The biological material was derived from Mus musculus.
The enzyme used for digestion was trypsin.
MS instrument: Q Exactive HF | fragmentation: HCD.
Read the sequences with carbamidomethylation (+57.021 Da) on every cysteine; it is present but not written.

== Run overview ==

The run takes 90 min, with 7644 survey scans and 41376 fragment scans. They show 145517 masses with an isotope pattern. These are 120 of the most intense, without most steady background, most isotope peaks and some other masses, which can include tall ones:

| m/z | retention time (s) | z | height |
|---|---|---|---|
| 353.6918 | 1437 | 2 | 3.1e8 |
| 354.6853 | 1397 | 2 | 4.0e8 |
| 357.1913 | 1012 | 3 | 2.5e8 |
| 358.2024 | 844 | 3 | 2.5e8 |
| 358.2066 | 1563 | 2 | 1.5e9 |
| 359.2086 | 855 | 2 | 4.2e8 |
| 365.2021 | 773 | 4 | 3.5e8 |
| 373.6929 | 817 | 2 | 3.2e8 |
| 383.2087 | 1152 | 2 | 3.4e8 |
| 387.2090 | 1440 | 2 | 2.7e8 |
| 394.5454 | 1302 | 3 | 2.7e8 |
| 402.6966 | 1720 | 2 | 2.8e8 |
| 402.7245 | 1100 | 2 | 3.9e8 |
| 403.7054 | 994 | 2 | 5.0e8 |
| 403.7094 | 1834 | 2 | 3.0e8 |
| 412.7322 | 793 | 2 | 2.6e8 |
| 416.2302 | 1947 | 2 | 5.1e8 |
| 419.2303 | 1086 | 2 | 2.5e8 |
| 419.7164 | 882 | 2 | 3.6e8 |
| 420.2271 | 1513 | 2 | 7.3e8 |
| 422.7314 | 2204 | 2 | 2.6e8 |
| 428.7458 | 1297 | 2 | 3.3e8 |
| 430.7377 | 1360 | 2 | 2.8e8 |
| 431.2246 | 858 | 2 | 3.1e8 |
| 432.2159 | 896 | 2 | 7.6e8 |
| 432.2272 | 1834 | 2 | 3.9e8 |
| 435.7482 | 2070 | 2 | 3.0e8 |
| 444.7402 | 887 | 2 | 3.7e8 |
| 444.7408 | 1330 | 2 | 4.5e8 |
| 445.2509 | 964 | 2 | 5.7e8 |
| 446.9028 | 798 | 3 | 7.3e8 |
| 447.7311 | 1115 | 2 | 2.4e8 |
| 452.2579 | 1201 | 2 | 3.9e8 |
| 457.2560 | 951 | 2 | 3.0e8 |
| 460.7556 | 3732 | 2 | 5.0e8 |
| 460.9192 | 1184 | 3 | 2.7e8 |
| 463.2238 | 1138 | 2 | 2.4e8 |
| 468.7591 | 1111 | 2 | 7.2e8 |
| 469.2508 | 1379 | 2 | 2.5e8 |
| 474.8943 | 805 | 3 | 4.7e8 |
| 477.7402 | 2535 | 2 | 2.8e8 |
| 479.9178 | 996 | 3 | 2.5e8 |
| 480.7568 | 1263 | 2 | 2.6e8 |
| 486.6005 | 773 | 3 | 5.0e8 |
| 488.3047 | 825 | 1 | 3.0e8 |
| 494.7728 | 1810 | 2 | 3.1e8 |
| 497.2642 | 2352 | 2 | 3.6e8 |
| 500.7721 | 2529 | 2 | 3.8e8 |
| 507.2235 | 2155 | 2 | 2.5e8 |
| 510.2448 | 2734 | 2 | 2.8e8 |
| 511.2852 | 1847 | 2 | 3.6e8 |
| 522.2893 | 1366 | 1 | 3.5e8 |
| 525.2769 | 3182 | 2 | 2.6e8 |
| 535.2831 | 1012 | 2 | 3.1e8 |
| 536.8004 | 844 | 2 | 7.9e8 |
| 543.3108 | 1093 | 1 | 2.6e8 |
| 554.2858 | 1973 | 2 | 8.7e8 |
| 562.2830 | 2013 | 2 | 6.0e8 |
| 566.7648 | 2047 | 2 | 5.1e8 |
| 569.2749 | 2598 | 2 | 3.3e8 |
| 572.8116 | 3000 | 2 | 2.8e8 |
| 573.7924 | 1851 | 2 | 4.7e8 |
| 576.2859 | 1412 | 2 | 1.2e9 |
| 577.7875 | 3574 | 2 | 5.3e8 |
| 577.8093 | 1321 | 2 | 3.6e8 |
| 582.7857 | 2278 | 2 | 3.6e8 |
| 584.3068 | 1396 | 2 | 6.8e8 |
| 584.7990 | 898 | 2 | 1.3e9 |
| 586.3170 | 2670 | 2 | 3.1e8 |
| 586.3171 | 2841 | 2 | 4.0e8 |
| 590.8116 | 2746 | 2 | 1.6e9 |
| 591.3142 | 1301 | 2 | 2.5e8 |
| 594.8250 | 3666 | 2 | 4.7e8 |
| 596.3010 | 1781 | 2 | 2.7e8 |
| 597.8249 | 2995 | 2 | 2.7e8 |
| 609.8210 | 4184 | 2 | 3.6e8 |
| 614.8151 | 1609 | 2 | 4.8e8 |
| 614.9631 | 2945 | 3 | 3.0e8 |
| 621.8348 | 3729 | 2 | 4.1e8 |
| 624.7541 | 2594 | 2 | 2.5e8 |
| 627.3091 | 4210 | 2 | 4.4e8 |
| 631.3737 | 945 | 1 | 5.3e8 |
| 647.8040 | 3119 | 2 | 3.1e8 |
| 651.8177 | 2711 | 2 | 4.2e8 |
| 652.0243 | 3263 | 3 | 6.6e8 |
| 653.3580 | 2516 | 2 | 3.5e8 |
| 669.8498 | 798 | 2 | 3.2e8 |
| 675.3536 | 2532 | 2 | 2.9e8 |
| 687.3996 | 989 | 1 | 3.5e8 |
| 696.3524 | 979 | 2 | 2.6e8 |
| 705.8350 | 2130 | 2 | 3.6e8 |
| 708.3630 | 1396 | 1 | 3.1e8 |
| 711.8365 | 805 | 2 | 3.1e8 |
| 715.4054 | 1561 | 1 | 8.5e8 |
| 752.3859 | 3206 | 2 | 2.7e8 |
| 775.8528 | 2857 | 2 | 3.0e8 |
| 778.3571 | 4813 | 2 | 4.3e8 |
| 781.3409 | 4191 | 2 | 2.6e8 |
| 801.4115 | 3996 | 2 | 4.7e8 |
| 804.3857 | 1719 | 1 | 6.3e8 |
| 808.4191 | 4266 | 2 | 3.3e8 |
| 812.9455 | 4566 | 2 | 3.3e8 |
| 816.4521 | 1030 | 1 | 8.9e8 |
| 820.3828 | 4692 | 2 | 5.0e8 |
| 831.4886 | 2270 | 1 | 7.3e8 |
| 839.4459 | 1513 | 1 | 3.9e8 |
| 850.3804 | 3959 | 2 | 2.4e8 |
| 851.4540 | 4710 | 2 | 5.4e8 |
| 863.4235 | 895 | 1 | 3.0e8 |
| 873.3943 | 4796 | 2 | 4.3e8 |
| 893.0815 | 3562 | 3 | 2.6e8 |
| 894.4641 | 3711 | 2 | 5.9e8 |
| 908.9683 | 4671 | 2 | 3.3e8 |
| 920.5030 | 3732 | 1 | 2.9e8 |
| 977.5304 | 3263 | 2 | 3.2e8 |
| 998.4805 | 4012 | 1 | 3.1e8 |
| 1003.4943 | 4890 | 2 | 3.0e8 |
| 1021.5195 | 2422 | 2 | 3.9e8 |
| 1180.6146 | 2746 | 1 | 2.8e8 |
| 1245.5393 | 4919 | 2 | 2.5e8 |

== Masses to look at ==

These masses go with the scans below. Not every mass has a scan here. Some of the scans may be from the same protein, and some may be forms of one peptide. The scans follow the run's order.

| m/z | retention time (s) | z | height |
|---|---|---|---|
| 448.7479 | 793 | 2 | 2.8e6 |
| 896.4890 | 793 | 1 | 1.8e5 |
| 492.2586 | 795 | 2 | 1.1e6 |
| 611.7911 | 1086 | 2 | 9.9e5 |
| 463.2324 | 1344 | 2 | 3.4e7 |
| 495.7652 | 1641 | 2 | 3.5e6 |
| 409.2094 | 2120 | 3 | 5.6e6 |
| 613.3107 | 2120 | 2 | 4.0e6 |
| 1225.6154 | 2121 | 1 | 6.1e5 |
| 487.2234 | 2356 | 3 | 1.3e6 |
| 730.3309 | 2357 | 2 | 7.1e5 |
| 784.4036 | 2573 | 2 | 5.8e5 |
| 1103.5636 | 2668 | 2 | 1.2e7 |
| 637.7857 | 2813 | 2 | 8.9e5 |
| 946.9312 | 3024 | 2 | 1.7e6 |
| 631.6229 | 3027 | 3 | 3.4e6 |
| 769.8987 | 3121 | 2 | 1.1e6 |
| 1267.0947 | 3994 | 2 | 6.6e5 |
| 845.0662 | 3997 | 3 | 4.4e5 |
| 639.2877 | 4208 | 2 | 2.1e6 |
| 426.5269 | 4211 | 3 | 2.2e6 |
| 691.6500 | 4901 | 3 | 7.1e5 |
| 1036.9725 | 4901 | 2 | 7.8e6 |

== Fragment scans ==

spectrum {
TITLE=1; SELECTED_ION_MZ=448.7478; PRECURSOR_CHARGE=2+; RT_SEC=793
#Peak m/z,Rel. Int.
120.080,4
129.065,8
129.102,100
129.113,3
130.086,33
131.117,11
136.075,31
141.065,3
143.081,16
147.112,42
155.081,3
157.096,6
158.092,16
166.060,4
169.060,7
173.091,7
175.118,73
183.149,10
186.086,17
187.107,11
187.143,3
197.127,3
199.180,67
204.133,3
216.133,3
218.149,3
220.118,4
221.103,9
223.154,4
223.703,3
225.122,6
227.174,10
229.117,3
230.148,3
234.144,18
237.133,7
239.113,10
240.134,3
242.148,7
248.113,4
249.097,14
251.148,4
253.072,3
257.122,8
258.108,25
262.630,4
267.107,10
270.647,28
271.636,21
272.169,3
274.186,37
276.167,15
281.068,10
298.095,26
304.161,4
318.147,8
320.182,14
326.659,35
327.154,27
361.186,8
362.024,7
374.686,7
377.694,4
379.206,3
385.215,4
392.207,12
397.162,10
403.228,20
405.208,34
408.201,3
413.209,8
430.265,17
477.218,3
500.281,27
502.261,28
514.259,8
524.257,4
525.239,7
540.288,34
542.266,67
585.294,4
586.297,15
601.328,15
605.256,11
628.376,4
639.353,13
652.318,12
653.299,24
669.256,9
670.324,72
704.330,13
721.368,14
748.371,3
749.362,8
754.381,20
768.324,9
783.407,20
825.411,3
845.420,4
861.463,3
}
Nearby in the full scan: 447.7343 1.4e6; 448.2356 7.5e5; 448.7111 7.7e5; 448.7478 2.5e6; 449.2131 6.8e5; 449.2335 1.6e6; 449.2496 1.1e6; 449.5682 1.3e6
Putative peptide: LLQHTER - 0.95
Fragment assignments:
m/z 129.113: imm. R
m/z 158.092: y1-17
m/z 175.118: y1
m/z 199.180: a2
m/z 227.174: b2
m/z 262.630: y4-18^2
m/z 271.636: y4^2
m/z 304.161: y2
m/z 326.659: y5-18^2
m/z 327.154: y5-17^2
m/z 379.206: internal-LQH
m/z 392.207: y6^2
m/z 405.208: y3
m/z 524.257: y4-18
m/z 525.239: y4-17
m/z 542.266: y4
m/z 652.318: y5-18
m/z 653.299: y5-17
m/z 670.324: y5
m/z 783.407: y6

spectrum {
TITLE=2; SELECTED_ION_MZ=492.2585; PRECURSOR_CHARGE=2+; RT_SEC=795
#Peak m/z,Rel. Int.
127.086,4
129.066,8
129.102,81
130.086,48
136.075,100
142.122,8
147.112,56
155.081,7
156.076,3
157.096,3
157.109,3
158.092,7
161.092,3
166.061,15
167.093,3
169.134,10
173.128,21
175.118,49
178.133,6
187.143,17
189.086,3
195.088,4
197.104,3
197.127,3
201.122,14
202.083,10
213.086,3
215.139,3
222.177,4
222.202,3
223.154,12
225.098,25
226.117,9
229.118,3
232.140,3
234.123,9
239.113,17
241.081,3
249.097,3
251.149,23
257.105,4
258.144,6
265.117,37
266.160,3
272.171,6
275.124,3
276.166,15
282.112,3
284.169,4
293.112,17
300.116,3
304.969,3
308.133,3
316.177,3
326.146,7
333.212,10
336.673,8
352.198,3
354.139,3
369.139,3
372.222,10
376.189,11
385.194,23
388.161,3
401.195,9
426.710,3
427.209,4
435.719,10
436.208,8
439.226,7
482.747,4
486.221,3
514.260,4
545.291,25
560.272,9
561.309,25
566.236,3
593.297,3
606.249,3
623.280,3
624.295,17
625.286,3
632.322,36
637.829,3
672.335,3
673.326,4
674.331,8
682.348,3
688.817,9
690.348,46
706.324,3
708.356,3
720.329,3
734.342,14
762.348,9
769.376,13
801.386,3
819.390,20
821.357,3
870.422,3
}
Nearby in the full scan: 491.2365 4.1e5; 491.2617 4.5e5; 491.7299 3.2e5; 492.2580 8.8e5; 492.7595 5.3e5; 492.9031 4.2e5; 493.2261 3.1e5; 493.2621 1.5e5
Putative peptide: ITHSPDSVK - 0.99
Fragment assignments:
m/z 129.102: y1-18
m/z 130.086: y1-17
m/z 147.112: y1
m/z 187.143: a2
m/z 197.127: b2-18
m/z 215.139: b2
m/z 300.116: internal-SPD
m/z 308.133: internal-THS-18
m/z 326.146: internal-THS
m/z 333.212: y3
m/z 352.198: b3
m/z 376.189: y7-18^2
m/z 385.194: y7^2
m/z 426.710: y8-18^2
m/z 427.209: y8-17^2
m/z 435.719: y8^2
m/z 439.226: b4
m/z 545.291: y5
m/z 632.322: y6
m/z 720.329: b7-18
m/z 769.376: y7
m/z 819.390: b8-18
m/z 870.422: y8

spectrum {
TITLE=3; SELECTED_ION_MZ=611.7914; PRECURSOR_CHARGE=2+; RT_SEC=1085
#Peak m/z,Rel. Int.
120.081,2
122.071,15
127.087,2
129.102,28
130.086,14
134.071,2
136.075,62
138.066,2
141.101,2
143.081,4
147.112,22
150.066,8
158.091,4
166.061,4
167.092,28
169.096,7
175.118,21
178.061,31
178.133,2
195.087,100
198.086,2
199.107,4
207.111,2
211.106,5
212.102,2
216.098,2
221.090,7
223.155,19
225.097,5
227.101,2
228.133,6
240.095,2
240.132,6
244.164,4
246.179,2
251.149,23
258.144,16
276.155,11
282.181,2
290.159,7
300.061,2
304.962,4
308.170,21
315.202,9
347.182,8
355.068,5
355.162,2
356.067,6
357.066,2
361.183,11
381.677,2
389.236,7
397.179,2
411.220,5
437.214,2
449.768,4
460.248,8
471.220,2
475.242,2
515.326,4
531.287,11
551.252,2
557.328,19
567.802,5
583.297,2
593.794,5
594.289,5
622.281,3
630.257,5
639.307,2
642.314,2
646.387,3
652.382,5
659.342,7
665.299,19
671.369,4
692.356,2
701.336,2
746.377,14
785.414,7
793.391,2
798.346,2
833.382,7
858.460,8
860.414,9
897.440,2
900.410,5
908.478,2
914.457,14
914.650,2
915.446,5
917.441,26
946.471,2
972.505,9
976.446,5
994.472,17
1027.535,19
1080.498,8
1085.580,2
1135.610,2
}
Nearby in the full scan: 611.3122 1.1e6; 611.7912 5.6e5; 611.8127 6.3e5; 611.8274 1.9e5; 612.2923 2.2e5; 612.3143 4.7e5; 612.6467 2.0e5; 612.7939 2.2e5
Putative peptide: AAYGNSQAVGER - 0.99
Fragment assignments:
m/z 136.075: imm. Y
m/z 143.081: b2
m/z 158.091: y1-17
m/z 175.118: y1
m/z 228.133: internal-AVG
m/z 361.183: y3
m/z 460.248: y4
m/z 531.287: y5
m/z 642.314: y6-17
m/z 659.342: y6
m/z 746.377: y7
m/z 860.414: y8
m/z 900.410: y9-17
m/z 917.441: y9
m/z 1080.498: y10
Looks chimeric with: HLSHPEPEQQHVIQR, charge 3, m/z 612.31; its peaks: b2 251.149, b4 475.242, y4 515.326, y5 652.382, b6 701.336

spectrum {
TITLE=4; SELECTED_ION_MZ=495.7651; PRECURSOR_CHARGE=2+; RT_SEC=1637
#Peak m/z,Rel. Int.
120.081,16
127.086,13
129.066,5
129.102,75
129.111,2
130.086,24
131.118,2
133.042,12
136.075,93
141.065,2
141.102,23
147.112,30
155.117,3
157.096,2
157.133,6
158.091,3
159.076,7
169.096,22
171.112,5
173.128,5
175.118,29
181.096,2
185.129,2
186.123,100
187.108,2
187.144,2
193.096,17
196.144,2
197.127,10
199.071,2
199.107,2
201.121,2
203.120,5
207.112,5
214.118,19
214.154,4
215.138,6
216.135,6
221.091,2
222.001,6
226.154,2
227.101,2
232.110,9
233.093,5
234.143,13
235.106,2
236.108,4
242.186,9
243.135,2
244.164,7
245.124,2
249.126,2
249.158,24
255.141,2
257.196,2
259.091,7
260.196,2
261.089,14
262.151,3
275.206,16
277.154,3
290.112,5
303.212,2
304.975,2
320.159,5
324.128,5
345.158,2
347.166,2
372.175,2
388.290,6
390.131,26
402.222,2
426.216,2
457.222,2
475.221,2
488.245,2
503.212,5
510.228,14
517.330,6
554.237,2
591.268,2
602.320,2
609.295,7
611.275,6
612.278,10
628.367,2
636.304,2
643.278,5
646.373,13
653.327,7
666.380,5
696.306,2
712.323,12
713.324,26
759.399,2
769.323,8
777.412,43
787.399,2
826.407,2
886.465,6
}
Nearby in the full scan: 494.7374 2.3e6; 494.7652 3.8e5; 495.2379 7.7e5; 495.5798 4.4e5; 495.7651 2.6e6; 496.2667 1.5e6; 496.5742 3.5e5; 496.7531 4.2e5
Putative peptide: NVMEELKK - 0.99
Fragment assignments:
m/z 129.102: y1-18
m/z 130.086: y1-17
m/z 147.112: y1
m/z 186.123: a2
m/z 214.118: b2
m/z 257.196: y2-18
m/z 275.206: y2
m/z 345.158: b3
m/z 372.175: internal-EEL
m/z 388.290: y3
m/z 390.131: internal-MEE
m/z 503.212: internal-MEEL
m/z 517.330: y4
m/z 628.367: y5-18
m/z 646.373: y5
m/z 759.399: y6-18
m/z 777.412: y6
m/z 826.407: b7-18

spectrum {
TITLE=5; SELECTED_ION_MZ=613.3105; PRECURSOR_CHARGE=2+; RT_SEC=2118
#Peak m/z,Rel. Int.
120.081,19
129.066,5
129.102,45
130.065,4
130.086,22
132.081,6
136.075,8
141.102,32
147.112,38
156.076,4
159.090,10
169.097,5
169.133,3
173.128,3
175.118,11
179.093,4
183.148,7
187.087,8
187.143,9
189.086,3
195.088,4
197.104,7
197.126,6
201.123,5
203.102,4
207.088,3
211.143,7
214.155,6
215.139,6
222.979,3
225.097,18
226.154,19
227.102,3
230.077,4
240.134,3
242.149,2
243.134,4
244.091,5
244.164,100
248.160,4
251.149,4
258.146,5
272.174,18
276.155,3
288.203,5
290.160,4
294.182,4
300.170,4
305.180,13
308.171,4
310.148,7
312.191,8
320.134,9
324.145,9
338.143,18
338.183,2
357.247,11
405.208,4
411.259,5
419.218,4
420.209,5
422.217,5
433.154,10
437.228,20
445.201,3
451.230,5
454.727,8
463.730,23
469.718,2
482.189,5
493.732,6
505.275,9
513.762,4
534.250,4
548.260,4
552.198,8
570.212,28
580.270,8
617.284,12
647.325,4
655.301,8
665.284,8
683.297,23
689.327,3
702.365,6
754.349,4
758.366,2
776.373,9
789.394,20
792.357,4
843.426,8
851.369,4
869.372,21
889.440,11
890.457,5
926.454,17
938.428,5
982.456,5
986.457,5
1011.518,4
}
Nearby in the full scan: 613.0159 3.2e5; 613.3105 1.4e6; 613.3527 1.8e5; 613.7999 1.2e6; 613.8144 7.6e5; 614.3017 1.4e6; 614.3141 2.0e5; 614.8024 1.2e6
Putative peptide: LWHSTEDIPK - 0.99
Fragment assignments:
m/z 129.102: y1-18
m/z 130.086: y1-17
m/z 147.112: y1
m/z 159.090: imm. W
m/z 226.154: y2-18
m/z 244.164: y2
m/z 272.174: a2
m/z 300.170: b2
m/z 357.247: y3
m/z 419.218: b3-18
m/z 433.154: internal-STED
m/z 437.228: b3
m/z 454.727: y8-18^2
m/z 463.730: y8^2
m/z 548.260: y9-17^2
m/z 702.365: y6
m/z 754.349: b6
m/z 789.394: y7
m/z 851.369: b7-18
m/z 869.372: b7
m/z 926.454: y8
m/z 982.456: b8

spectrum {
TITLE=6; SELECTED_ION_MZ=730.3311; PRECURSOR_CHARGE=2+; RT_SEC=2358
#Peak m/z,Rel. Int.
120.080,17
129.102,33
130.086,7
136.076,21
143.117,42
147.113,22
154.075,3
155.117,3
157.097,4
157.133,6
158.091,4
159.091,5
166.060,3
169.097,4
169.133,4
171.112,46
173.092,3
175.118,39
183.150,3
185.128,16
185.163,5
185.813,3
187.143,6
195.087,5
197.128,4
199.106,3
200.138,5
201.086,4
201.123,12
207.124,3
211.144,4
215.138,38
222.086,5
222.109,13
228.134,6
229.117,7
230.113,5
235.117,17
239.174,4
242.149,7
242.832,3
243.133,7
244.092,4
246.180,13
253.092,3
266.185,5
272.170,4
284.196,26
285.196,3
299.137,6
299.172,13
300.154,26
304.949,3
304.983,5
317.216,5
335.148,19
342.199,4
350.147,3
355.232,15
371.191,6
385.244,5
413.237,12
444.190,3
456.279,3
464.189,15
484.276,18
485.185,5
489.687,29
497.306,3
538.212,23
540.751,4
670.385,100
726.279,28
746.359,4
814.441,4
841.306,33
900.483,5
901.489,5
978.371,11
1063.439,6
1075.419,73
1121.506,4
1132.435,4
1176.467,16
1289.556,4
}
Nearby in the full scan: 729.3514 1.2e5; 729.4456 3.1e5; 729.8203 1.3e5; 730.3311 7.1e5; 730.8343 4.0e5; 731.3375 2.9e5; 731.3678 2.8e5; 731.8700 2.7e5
Putative peptide: AVITPHDFDECR - 0.99
Fragment assignments:
m/z 120.080: imm. F
m/z 143.117: a2
m/z 158.091: y1-17
m/z 171.112: b2
m/z 175.118: y1
m/z 187.143: internal-IT-28
m/z 197.128: internal-IT-18
m/z 199.106: internal-TP
m/z 207.124: internal-PH-28
m/z 215.138: internal-IT
m/z 235.117: internal-PH
m/z 253.092: internal-HD
m/z 266.185: b3-18
m/z 284.196: b3
m/z 335.148: y2
m/z 350.147: internal-PHD
m/z 385.244: b4
m/z 464.189: y3
m/z 489.687: y7^2
m/z 538.212: y8^2
m/z 726.279: y5
m/z 841.306: y6
m/z 978.371: y7
m/z 1075.419: y8
m/z 1176.467: y9
m/z 1289.556: y10

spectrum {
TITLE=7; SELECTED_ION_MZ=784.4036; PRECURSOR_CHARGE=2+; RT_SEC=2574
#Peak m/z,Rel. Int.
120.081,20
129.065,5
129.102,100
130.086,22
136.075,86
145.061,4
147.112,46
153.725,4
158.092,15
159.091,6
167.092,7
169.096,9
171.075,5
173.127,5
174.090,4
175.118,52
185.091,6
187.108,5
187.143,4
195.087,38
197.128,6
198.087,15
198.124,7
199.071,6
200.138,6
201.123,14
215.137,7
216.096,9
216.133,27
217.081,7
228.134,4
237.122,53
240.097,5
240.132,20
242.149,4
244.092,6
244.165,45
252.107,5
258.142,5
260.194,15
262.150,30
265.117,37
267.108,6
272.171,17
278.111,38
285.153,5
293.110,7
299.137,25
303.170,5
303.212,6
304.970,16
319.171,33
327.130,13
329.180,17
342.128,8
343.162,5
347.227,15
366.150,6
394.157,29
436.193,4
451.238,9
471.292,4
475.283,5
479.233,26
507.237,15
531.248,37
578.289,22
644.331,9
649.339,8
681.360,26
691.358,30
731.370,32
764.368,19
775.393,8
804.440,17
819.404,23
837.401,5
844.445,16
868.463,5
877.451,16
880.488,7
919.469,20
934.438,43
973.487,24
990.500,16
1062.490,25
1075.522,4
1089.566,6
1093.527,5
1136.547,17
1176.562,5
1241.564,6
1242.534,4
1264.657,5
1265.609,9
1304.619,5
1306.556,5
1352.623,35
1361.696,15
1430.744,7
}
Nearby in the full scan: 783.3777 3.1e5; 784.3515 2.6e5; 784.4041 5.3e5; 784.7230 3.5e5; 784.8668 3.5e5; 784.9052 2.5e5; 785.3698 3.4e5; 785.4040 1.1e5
Putative peptide: HGGGGIVAN(deam)LSEQSLK - 0.99
Fragment assignments:
m/z 129.102: y1-18
m/z 130.086: y1-17
m/z 147.112: y1
m/z 167.092: a2
m/z 195.087: b2
m/z 228.134: internal-GGI
m/z 252.107: b3
m/z 260.194: y2
m/z 285.153: internal-GGGI
m/z 329.180: internal-QSL
m/z 347.227: y3
m/z 366.150: b5
m/z 451.238: y8-18^2
m/z 475.283: y4
m/z 479.233: b6
m/z 649.339: b8
m/z 691.358: y6
m/z 764.368: b9
m/z 775.393: parent-18^2
m/z 804.440: y7
m/z 877.451: b10
m/z 919.469: y8
m/z 973.487: y9-17
m/z 990.500: y9
m/z 1075.522: b12-18
m/z 1089.566: y10
m/z 1093.527: b12
m/z 1430.744: y15

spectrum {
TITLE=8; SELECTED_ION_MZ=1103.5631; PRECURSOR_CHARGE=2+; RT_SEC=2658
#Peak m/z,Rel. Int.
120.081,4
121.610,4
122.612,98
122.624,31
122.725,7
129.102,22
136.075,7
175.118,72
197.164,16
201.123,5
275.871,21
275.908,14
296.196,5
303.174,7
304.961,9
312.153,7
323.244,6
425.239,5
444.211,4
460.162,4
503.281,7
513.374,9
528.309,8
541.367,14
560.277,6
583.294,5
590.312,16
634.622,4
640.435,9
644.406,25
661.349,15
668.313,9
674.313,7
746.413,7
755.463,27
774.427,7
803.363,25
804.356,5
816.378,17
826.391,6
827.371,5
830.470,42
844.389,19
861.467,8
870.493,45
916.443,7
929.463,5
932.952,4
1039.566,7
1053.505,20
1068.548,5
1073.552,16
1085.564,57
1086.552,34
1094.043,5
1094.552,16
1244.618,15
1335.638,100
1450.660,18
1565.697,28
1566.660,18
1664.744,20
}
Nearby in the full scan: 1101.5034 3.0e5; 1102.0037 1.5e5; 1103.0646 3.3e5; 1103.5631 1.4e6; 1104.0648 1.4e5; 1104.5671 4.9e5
Putative peptide: KVLSLVDDPANHIENQEQR with an M+1 precursor - 0.99
Fragment assignments:
m/z 175.118: y1
m/z 201.123: internal-LS
m/z 303.174: y2
m/z 323.244: b3-18
m/z 513.374: a5
m/z 541.367: b5
m/z 560.277: y4
m/z 640.435: b6
m/z 668.313: y11^2
m/z 674.313: y5
m/z 755.463: b7
m/z 803.363: y6
m/z 870.493: b8
m/z 916.443: y7
m/z 932.952: y16^2
m/z 1053.505: y8
m/z 1094.043: parent-18^2
m/z 1094.552: parent-17^2
m/z 1335.638: y11
m/z 1450.660: y12
m/z 1565.697: y13
m/z 1664.744: y14

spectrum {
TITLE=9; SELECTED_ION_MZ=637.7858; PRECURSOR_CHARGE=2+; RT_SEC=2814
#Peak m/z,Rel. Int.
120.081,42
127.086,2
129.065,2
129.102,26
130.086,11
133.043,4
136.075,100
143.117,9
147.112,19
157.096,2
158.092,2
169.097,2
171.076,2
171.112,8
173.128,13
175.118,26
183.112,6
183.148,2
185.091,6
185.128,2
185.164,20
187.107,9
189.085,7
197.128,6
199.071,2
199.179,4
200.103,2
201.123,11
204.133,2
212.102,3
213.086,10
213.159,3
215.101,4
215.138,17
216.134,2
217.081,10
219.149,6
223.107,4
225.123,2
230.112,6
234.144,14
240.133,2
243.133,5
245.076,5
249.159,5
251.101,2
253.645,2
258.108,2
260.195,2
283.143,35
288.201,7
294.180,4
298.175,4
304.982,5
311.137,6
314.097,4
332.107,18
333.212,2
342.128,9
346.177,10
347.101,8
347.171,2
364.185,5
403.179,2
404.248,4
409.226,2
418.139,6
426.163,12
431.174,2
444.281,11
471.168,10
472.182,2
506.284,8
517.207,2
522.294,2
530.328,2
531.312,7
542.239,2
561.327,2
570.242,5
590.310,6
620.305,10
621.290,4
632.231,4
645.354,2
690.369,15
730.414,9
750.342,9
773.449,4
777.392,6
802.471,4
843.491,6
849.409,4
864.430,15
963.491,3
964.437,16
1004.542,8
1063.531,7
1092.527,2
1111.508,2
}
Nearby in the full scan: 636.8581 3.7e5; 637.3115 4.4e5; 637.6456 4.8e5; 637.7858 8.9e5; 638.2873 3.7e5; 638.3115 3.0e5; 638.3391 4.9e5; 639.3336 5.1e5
Putative peptide: YFDVCADAVSK - 0.99
Fragment assignments:
m/z 120.081: imm. F
m/z 129.102: y1-18
m/z 130.086: y1-17
m/z 133.043: imm. C(cam)
m/z 136.075: imm. Y
m/z 147.112: y1
m/z 216.134: y2-18
m/z 234.144: y2
m/z 258.108: internal-ADA
m/z 283.143: a2
m/z 311.137: b2
m/z 333.212: y3
m/z 347.101: internal-CAD
m/z 404.248: y4
m/z 418.139: internal-CADA
m/z 426.163: b3
m/z 590.310: y6
m/z 750.342: y7
m/z 849.409: y8
m/z 964.437: y9
m/z 1111.508: y10

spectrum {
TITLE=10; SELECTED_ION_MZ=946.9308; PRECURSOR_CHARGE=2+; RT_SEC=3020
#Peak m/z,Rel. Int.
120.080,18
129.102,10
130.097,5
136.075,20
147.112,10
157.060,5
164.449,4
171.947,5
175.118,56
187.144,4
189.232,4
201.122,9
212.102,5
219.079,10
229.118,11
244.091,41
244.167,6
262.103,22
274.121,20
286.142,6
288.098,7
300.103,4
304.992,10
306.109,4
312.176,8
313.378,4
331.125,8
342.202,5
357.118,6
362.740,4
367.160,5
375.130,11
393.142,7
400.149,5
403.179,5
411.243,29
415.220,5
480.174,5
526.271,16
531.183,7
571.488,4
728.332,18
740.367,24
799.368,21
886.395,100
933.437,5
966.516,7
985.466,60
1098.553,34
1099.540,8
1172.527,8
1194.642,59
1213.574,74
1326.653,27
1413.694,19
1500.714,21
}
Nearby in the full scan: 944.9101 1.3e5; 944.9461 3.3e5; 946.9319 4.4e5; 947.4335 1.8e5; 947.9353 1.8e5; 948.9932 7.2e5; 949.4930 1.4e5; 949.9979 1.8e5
Putative peptide: SSSMSSIDLVSASDDVHR - 0.99
Fragment assignments:
m/z 157.060: b2-18
m/z 175.118: y1
m/z 201.122: internal-SI
m/z 219.079: internal-SM
m/z 229.118: internal-ID
m/z 244.091: b3-18
m/z 262.103: b3
m/z 288.098: internal-SSM-18
m/z 306.109: internal-SSM
m/z 312.176: y2
m/z 342.202: internal-IDL
m/z 375.130: b4-18
m/z 393.142: b4
m/z 403.179: internal-SSID
m/z 411.243: y3
m/z 415.220: internal-DLVS
m/z 480.174: b5
m/z 526.271: y4
m/z 728.332: y6
m/z 799.368: y7
m/z 886.395: y8
m/z 985.466: y9
m/z 1098.553: y10
m/z 1213.574: y11
m/z 1326.653: y12
m/z 1413.694: y13
m/z 1500.714: y14

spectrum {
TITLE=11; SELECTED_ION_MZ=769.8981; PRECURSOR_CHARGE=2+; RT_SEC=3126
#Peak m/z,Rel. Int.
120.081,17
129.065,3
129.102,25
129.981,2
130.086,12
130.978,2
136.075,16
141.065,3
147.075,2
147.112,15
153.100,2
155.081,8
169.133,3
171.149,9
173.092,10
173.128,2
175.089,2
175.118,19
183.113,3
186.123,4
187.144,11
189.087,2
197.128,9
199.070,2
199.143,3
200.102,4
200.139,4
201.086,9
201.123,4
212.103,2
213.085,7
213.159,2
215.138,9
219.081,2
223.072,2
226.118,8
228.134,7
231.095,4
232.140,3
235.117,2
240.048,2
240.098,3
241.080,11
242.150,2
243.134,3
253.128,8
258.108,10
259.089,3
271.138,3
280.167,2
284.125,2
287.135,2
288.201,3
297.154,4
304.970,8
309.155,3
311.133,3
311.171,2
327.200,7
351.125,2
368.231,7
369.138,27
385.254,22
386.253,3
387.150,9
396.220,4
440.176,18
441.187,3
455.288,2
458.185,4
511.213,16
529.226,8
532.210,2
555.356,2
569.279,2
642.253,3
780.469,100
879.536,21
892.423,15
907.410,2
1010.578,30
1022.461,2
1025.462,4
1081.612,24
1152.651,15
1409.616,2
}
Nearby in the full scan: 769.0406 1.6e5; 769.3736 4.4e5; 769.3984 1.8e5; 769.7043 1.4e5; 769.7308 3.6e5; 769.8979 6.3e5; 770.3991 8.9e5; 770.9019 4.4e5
Putative peptide: EEQAAMVPQAVPLR - 0.99
Fragment assignments:
m/z 169.133: internal-VP-28
m/z 175.118: y1
m/z 197.128: internal-VP
m/z 200.102: internal-QA
m/z 226.118: internal-PQ
m/z 231.095: a2
m/z 240.098: internal-EQ-18
m/z 241.080: b2-18
m/z 258.108: internal-EQ
m/z 259.089: b2
m/z 271.138: internal-QAA
m/z 288.201: y2
m/z 297.154: internal-PQA
m/z 368.231: y3-17
m/z 369.138: b3-18
m/z 385.254: y3
m/z 387.150: b3
m/z 396.220: internal-VPQA
m/z 440.176: b4-18
m/z 458.185: b4
m/z 511.213: b5-18
m/z 529.226: b5
m/z 555.356: y5
m/z 642.253: b6-18
m/z 780.469: y7
m/z 879.536: y8
m/z 1010.578: y9
m/z 1081.612: y10
m/z 1152.651: y11

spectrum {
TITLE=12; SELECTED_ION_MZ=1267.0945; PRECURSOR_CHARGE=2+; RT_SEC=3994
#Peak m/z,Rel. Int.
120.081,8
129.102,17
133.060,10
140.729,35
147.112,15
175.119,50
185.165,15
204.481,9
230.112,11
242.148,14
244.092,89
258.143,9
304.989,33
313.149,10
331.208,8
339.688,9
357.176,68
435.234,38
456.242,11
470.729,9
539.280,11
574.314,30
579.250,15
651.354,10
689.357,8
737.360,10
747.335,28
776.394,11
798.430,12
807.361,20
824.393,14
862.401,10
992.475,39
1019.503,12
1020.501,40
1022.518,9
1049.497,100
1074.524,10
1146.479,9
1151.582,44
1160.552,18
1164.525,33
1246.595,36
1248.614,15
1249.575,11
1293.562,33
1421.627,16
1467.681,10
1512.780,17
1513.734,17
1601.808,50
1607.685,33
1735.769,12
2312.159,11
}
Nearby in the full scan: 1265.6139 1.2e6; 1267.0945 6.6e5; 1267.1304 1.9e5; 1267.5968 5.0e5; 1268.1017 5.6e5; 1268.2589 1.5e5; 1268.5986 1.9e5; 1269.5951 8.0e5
Putative peptide: DQLVTQLQWQEN(deam)GPASSNTPYR - 0.99
Fragment assignments:
m/z 175.119: y1
m/z 230.112: internal-TQ
m/z 242.148: internal-QL
m/z 244.092: b2
m/z 313.149: internal-NTP
m/z 357.176: b3
m/z 435.234: y3
m/z 456.242: b4
m/z 539.280: b5-18
m/z 737.360: y6
m/z 798.430: b7
m/z 807.361: y7-17
m/z 824.393: y7
m/z 992.475: y9
m/z 1049.497: y10
m/z 1164.525: y11
m/z 1293.562: y12
m/z 1421.627: y13
m/z 1467.681: b12-17
m/z 1607.685: y14
m/z 1735.769: y15

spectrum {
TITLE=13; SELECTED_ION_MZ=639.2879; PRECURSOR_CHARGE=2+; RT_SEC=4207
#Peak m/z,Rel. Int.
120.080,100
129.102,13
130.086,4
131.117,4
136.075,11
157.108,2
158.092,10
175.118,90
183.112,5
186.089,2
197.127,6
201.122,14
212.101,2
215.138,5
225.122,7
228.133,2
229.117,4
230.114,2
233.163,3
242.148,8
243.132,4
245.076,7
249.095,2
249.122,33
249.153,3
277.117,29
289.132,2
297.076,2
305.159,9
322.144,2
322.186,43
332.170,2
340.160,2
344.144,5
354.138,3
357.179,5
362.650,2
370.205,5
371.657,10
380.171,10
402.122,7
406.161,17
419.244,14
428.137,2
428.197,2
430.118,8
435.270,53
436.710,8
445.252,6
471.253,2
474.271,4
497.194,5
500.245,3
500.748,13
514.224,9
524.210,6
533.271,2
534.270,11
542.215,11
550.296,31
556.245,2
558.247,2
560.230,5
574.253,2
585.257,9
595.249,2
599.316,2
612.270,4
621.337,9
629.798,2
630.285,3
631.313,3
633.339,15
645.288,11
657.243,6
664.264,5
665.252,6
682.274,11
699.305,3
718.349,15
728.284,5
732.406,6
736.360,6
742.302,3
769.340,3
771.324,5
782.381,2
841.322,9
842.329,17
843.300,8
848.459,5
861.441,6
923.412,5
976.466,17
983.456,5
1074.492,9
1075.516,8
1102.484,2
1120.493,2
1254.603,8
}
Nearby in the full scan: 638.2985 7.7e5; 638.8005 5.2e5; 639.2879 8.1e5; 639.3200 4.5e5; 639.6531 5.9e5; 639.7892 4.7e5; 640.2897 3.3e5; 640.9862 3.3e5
Putative peptide: FEELNADLFR plus an aluminium ion in place of three protons (+23.958 Da), site not determined - 0.90
Fragment assignments:
m/z 120.080: imm. F
m/z 157.108: y1-18
m/z 158.092: y1-17
m/z 175.118: y1
m/z 186.089: internal-NA
m/z 201.122: internal-DL-28
m/z 228.133: internal-LN
m/z 229.117: internal-DL
m/z 249.122: a2
m/z 277.117: b2
m/z 305.159: y2-17
m/z 322.186: y2
m/z 402.122: a3
m/z 430.118: b3
m/z 435.270: y3
m/z 533.271: y4-17
m/z 550.296: y4
m/z 621.337: y5
m/z 630.285: parent-18^2
m/z 657.243: b5
m/z 718.349: y6-17
m/z 728.284: b6
m/z 843.300: b7
m/z 848.459: y7
m/z 983.456: y8-18

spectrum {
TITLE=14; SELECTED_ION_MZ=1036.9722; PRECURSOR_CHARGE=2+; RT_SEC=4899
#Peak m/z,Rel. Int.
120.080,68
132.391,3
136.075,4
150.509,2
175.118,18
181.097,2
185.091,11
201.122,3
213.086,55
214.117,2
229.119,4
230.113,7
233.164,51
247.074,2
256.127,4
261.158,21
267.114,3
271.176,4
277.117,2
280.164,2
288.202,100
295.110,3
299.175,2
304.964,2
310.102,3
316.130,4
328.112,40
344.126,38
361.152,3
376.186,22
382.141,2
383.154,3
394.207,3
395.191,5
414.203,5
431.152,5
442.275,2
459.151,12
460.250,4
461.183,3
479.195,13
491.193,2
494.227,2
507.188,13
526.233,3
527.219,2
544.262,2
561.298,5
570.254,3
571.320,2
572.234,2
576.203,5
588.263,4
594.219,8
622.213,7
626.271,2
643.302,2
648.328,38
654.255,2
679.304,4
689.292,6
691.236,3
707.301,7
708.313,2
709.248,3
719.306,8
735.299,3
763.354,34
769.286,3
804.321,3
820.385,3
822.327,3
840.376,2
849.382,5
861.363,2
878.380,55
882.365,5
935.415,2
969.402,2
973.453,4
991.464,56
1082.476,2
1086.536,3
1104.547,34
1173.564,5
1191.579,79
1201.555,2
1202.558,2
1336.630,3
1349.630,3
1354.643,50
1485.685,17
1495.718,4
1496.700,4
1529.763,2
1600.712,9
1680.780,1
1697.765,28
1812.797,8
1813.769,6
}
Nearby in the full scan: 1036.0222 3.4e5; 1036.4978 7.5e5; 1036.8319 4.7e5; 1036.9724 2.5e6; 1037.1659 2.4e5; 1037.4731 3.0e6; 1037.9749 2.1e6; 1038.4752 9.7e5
Putative peptide: FLDPDMYSLIDDSTGDLR - 0.99
Fragment assignments:
m/z 120.080: imm. F
m/z 136.075: imm. Y
m/z 175.118: y1
m/z 185.091: internal-DP-28
m/z 201.122: internal-SL
m/z 213.086: internal-DP
m/z 229.119: internal-LD
m/z 233.164: a2
m/z 247.074: internal-DM
m/z 261.158: b2
m/z 267.114: internal-MY-28
m/z 271.176: y2-17
m/z 288.202: y2
m/z 295.110: internal-MY
m/z 328.112: internal-DPD
m/z 344.126: internal-PDM
m/z 376.186: b3
m/z 382.141: internal-MYS
m/z 459.151: internal-DPDM
m/z 460.250: y4
m/z 507.188: internal-PDMY
m/z 561.298: y5
m/z 570.254: b5-18
m/z 588.263: b5
m/z 594.219: internal-PDMYS
m/z 648.328: y6
m/z 707.301: internal-PDMYSL
m/z 719.306: b6
m/z 763.354: y7
m/z 840.376: y15-18^2
m/z 849.382: y15^2
m/z 861.363: y8-17
m/z 878.380: y8
m/z 882.365: b7
m/z 969.402: b8
m/z 973.453: y9-18
m/z 991.464: y9
m/z 1082.476: b9
m/z 1086.536: y10-18
m/z 1104.547: y10
m/z 1173.564: y11-18
m/z 1191.579: y11
m/z 1336.630: y12-18
m/z 1354.643: y12
m/z 1485.685: y13
m/z 1600.712: y14
m/z 1697.765: y15
m/z 1812.797: y16

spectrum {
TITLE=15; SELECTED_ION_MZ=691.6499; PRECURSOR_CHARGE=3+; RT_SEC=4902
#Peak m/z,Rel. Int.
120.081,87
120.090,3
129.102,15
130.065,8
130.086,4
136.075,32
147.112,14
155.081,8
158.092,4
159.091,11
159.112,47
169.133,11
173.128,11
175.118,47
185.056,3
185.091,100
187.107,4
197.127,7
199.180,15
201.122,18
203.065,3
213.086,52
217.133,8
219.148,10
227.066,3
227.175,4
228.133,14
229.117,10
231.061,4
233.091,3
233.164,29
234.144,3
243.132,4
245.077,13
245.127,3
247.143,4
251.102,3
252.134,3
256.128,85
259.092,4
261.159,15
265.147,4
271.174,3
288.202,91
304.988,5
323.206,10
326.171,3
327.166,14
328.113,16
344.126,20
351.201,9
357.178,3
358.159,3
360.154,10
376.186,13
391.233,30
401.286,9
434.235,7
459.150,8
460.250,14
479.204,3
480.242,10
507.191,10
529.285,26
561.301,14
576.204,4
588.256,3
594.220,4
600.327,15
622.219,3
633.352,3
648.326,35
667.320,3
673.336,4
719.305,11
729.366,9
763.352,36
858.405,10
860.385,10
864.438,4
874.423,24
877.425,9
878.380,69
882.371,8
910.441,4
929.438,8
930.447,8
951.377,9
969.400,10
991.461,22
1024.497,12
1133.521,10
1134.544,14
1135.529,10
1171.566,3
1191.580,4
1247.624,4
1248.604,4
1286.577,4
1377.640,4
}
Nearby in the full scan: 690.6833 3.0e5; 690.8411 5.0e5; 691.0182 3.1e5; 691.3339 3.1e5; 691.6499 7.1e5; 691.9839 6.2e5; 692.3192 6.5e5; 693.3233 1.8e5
The same neutral mass as scan 14, in a different charge state and at about the same time. Shared peaks include that scan's y2, y4, y5, y6, y7, y8, y9 and y11.
Putative peptide: FLDPDMYSLIDDSTGDLR - 0.99
Fragment assignments:
m/z 120.081: imm. F
m/z 136.075: imm. Y
m/z 158.092: y1-17
m/z 175.118: y1
m/z 233.164: a2
m/z 261.159: b2
m/z 271.174: y2-17
m/z 288.202: y2
m/z 326.171: internal-LDP
m/z 328.113: internal-DPD
m/z 344.126: internal-PDM
m/z 376.186: b3
m/z 459.150: internal-DPDM
m/z 460.250: y4
m/z 507.191: internal-PDMY
m/z 561.301: y5
m/z 588.256: b5
m/z 594.220: internal-PDMYS
m/z 648.326: y6
m/z 719.305: b6
m/z 763.352: y7
m/z 878.380: y8
m/z 882.371: b7
m/z 951.377: b8-18
m/z 969.400: b8
m/z 991.461: y9
m/z 1191.580: y11

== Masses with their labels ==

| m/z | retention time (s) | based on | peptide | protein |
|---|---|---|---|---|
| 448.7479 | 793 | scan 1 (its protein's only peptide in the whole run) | LLQHTER | Aggf1 (rests on one peptide) |
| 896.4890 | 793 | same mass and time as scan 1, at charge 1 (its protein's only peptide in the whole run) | LLQHTER | Aggf1 (rests on one peptide) |
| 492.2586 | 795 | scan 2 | ITHSPDSVK | Jmjd1c |
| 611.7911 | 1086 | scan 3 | AAYGNSQAVGER | Jmjd1c |
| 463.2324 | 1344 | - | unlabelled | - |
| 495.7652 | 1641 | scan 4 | NVMEELKK | Cert1 |
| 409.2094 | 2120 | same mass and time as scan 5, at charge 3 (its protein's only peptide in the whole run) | LWHSTEDIPK | Mrpl37 (rests on one peptide) |
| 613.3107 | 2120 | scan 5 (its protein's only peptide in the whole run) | LWHSTEDIPK | Mrpl37 (rests on one peptide) |
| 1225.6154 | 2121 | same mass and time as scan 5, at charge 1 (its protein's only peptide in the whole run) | LWHSTEDIPK | Mrpl37 (rests on one peptide) |
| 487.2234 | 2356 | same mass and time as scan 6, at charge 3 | AVITPHDFDECR | Cert1 |
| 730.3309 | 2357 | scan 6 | AVITPHDFDECR | Cert1 |
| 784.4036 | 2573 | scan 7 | HGGGGIVAN(deam)LSEQSLK | Ppp1r7 |
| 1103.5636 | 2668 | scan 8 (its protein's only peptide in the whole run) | KVLSLVDDPANHIENQEQR with an M+1 precursor | Mrpl37 (rests on one peptide) |
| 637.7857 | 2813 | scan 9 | YFDVCADAVSK | Cert1 |
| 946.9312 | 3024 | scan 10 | SSSMSSIDLVSASDDVHR | Cert1 |
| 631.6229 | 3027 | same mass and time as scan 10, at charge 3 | SSSMSSIDLVSASDDVHR | Cert1 |
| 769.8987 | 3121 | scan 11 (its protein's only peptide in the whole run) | EEQAAMVPQAVPLR | Zdhhc12 (rests on one peptide) |
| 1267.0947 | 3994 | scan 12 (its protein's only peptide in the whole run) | DQLVTQLQWQEN(deam)GPASSNTPYR | Preb (rests on one peptide) |
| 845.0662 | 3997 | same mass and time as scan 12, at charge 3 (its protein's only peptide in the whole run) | DQLVTQLQWQEN(deam)GPASSNTPYR | Preb (rests on one peptide) |
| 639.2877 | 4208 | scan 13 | FEELNADLFR plus an aluminium ion in place of three protons (+23.958 Da), site not determined | Hspa8 (or a close relative) |
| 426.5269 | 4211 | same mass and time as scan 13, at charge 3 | FEELNADLFR with an aluminium ion in place of three protons (+23.958 Da) (unlocalised) | Hspa8 (or a close relative) |
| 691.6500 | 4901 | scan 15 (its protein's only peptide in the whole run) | FLDPDMYSLIDDSTGDLR | Gpn3 (rests on one peptide) |
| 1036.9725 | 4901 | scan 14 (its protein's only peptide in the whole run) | FLDPDMYSLIDDSTGDLR | Gpn3 (rests on one peptide) |

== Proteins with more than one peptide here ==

- Scans 2 and 3: 2 peptides of Probable JmjC domain-containing histone demethylation protein 2C (Jmjd1c, Q69ZK6). These scans cover residues 468-476 and 479-490 of its 2350 residues.
- Scans 4, 6, 9 and 10: 4 peptides of Ceramide transfer protein (Cert1, Q9EQG9). These scans cover residues 74-85, 181-191, 293-300 and 375-392 of its 624 residues.
- Scans 5 and 8: 2 peptides of Large ribosomal subunit protein mL37 (Mrpl37, Q921S7). These scans cover residues 135-153 and 163-172 of its 423 residues.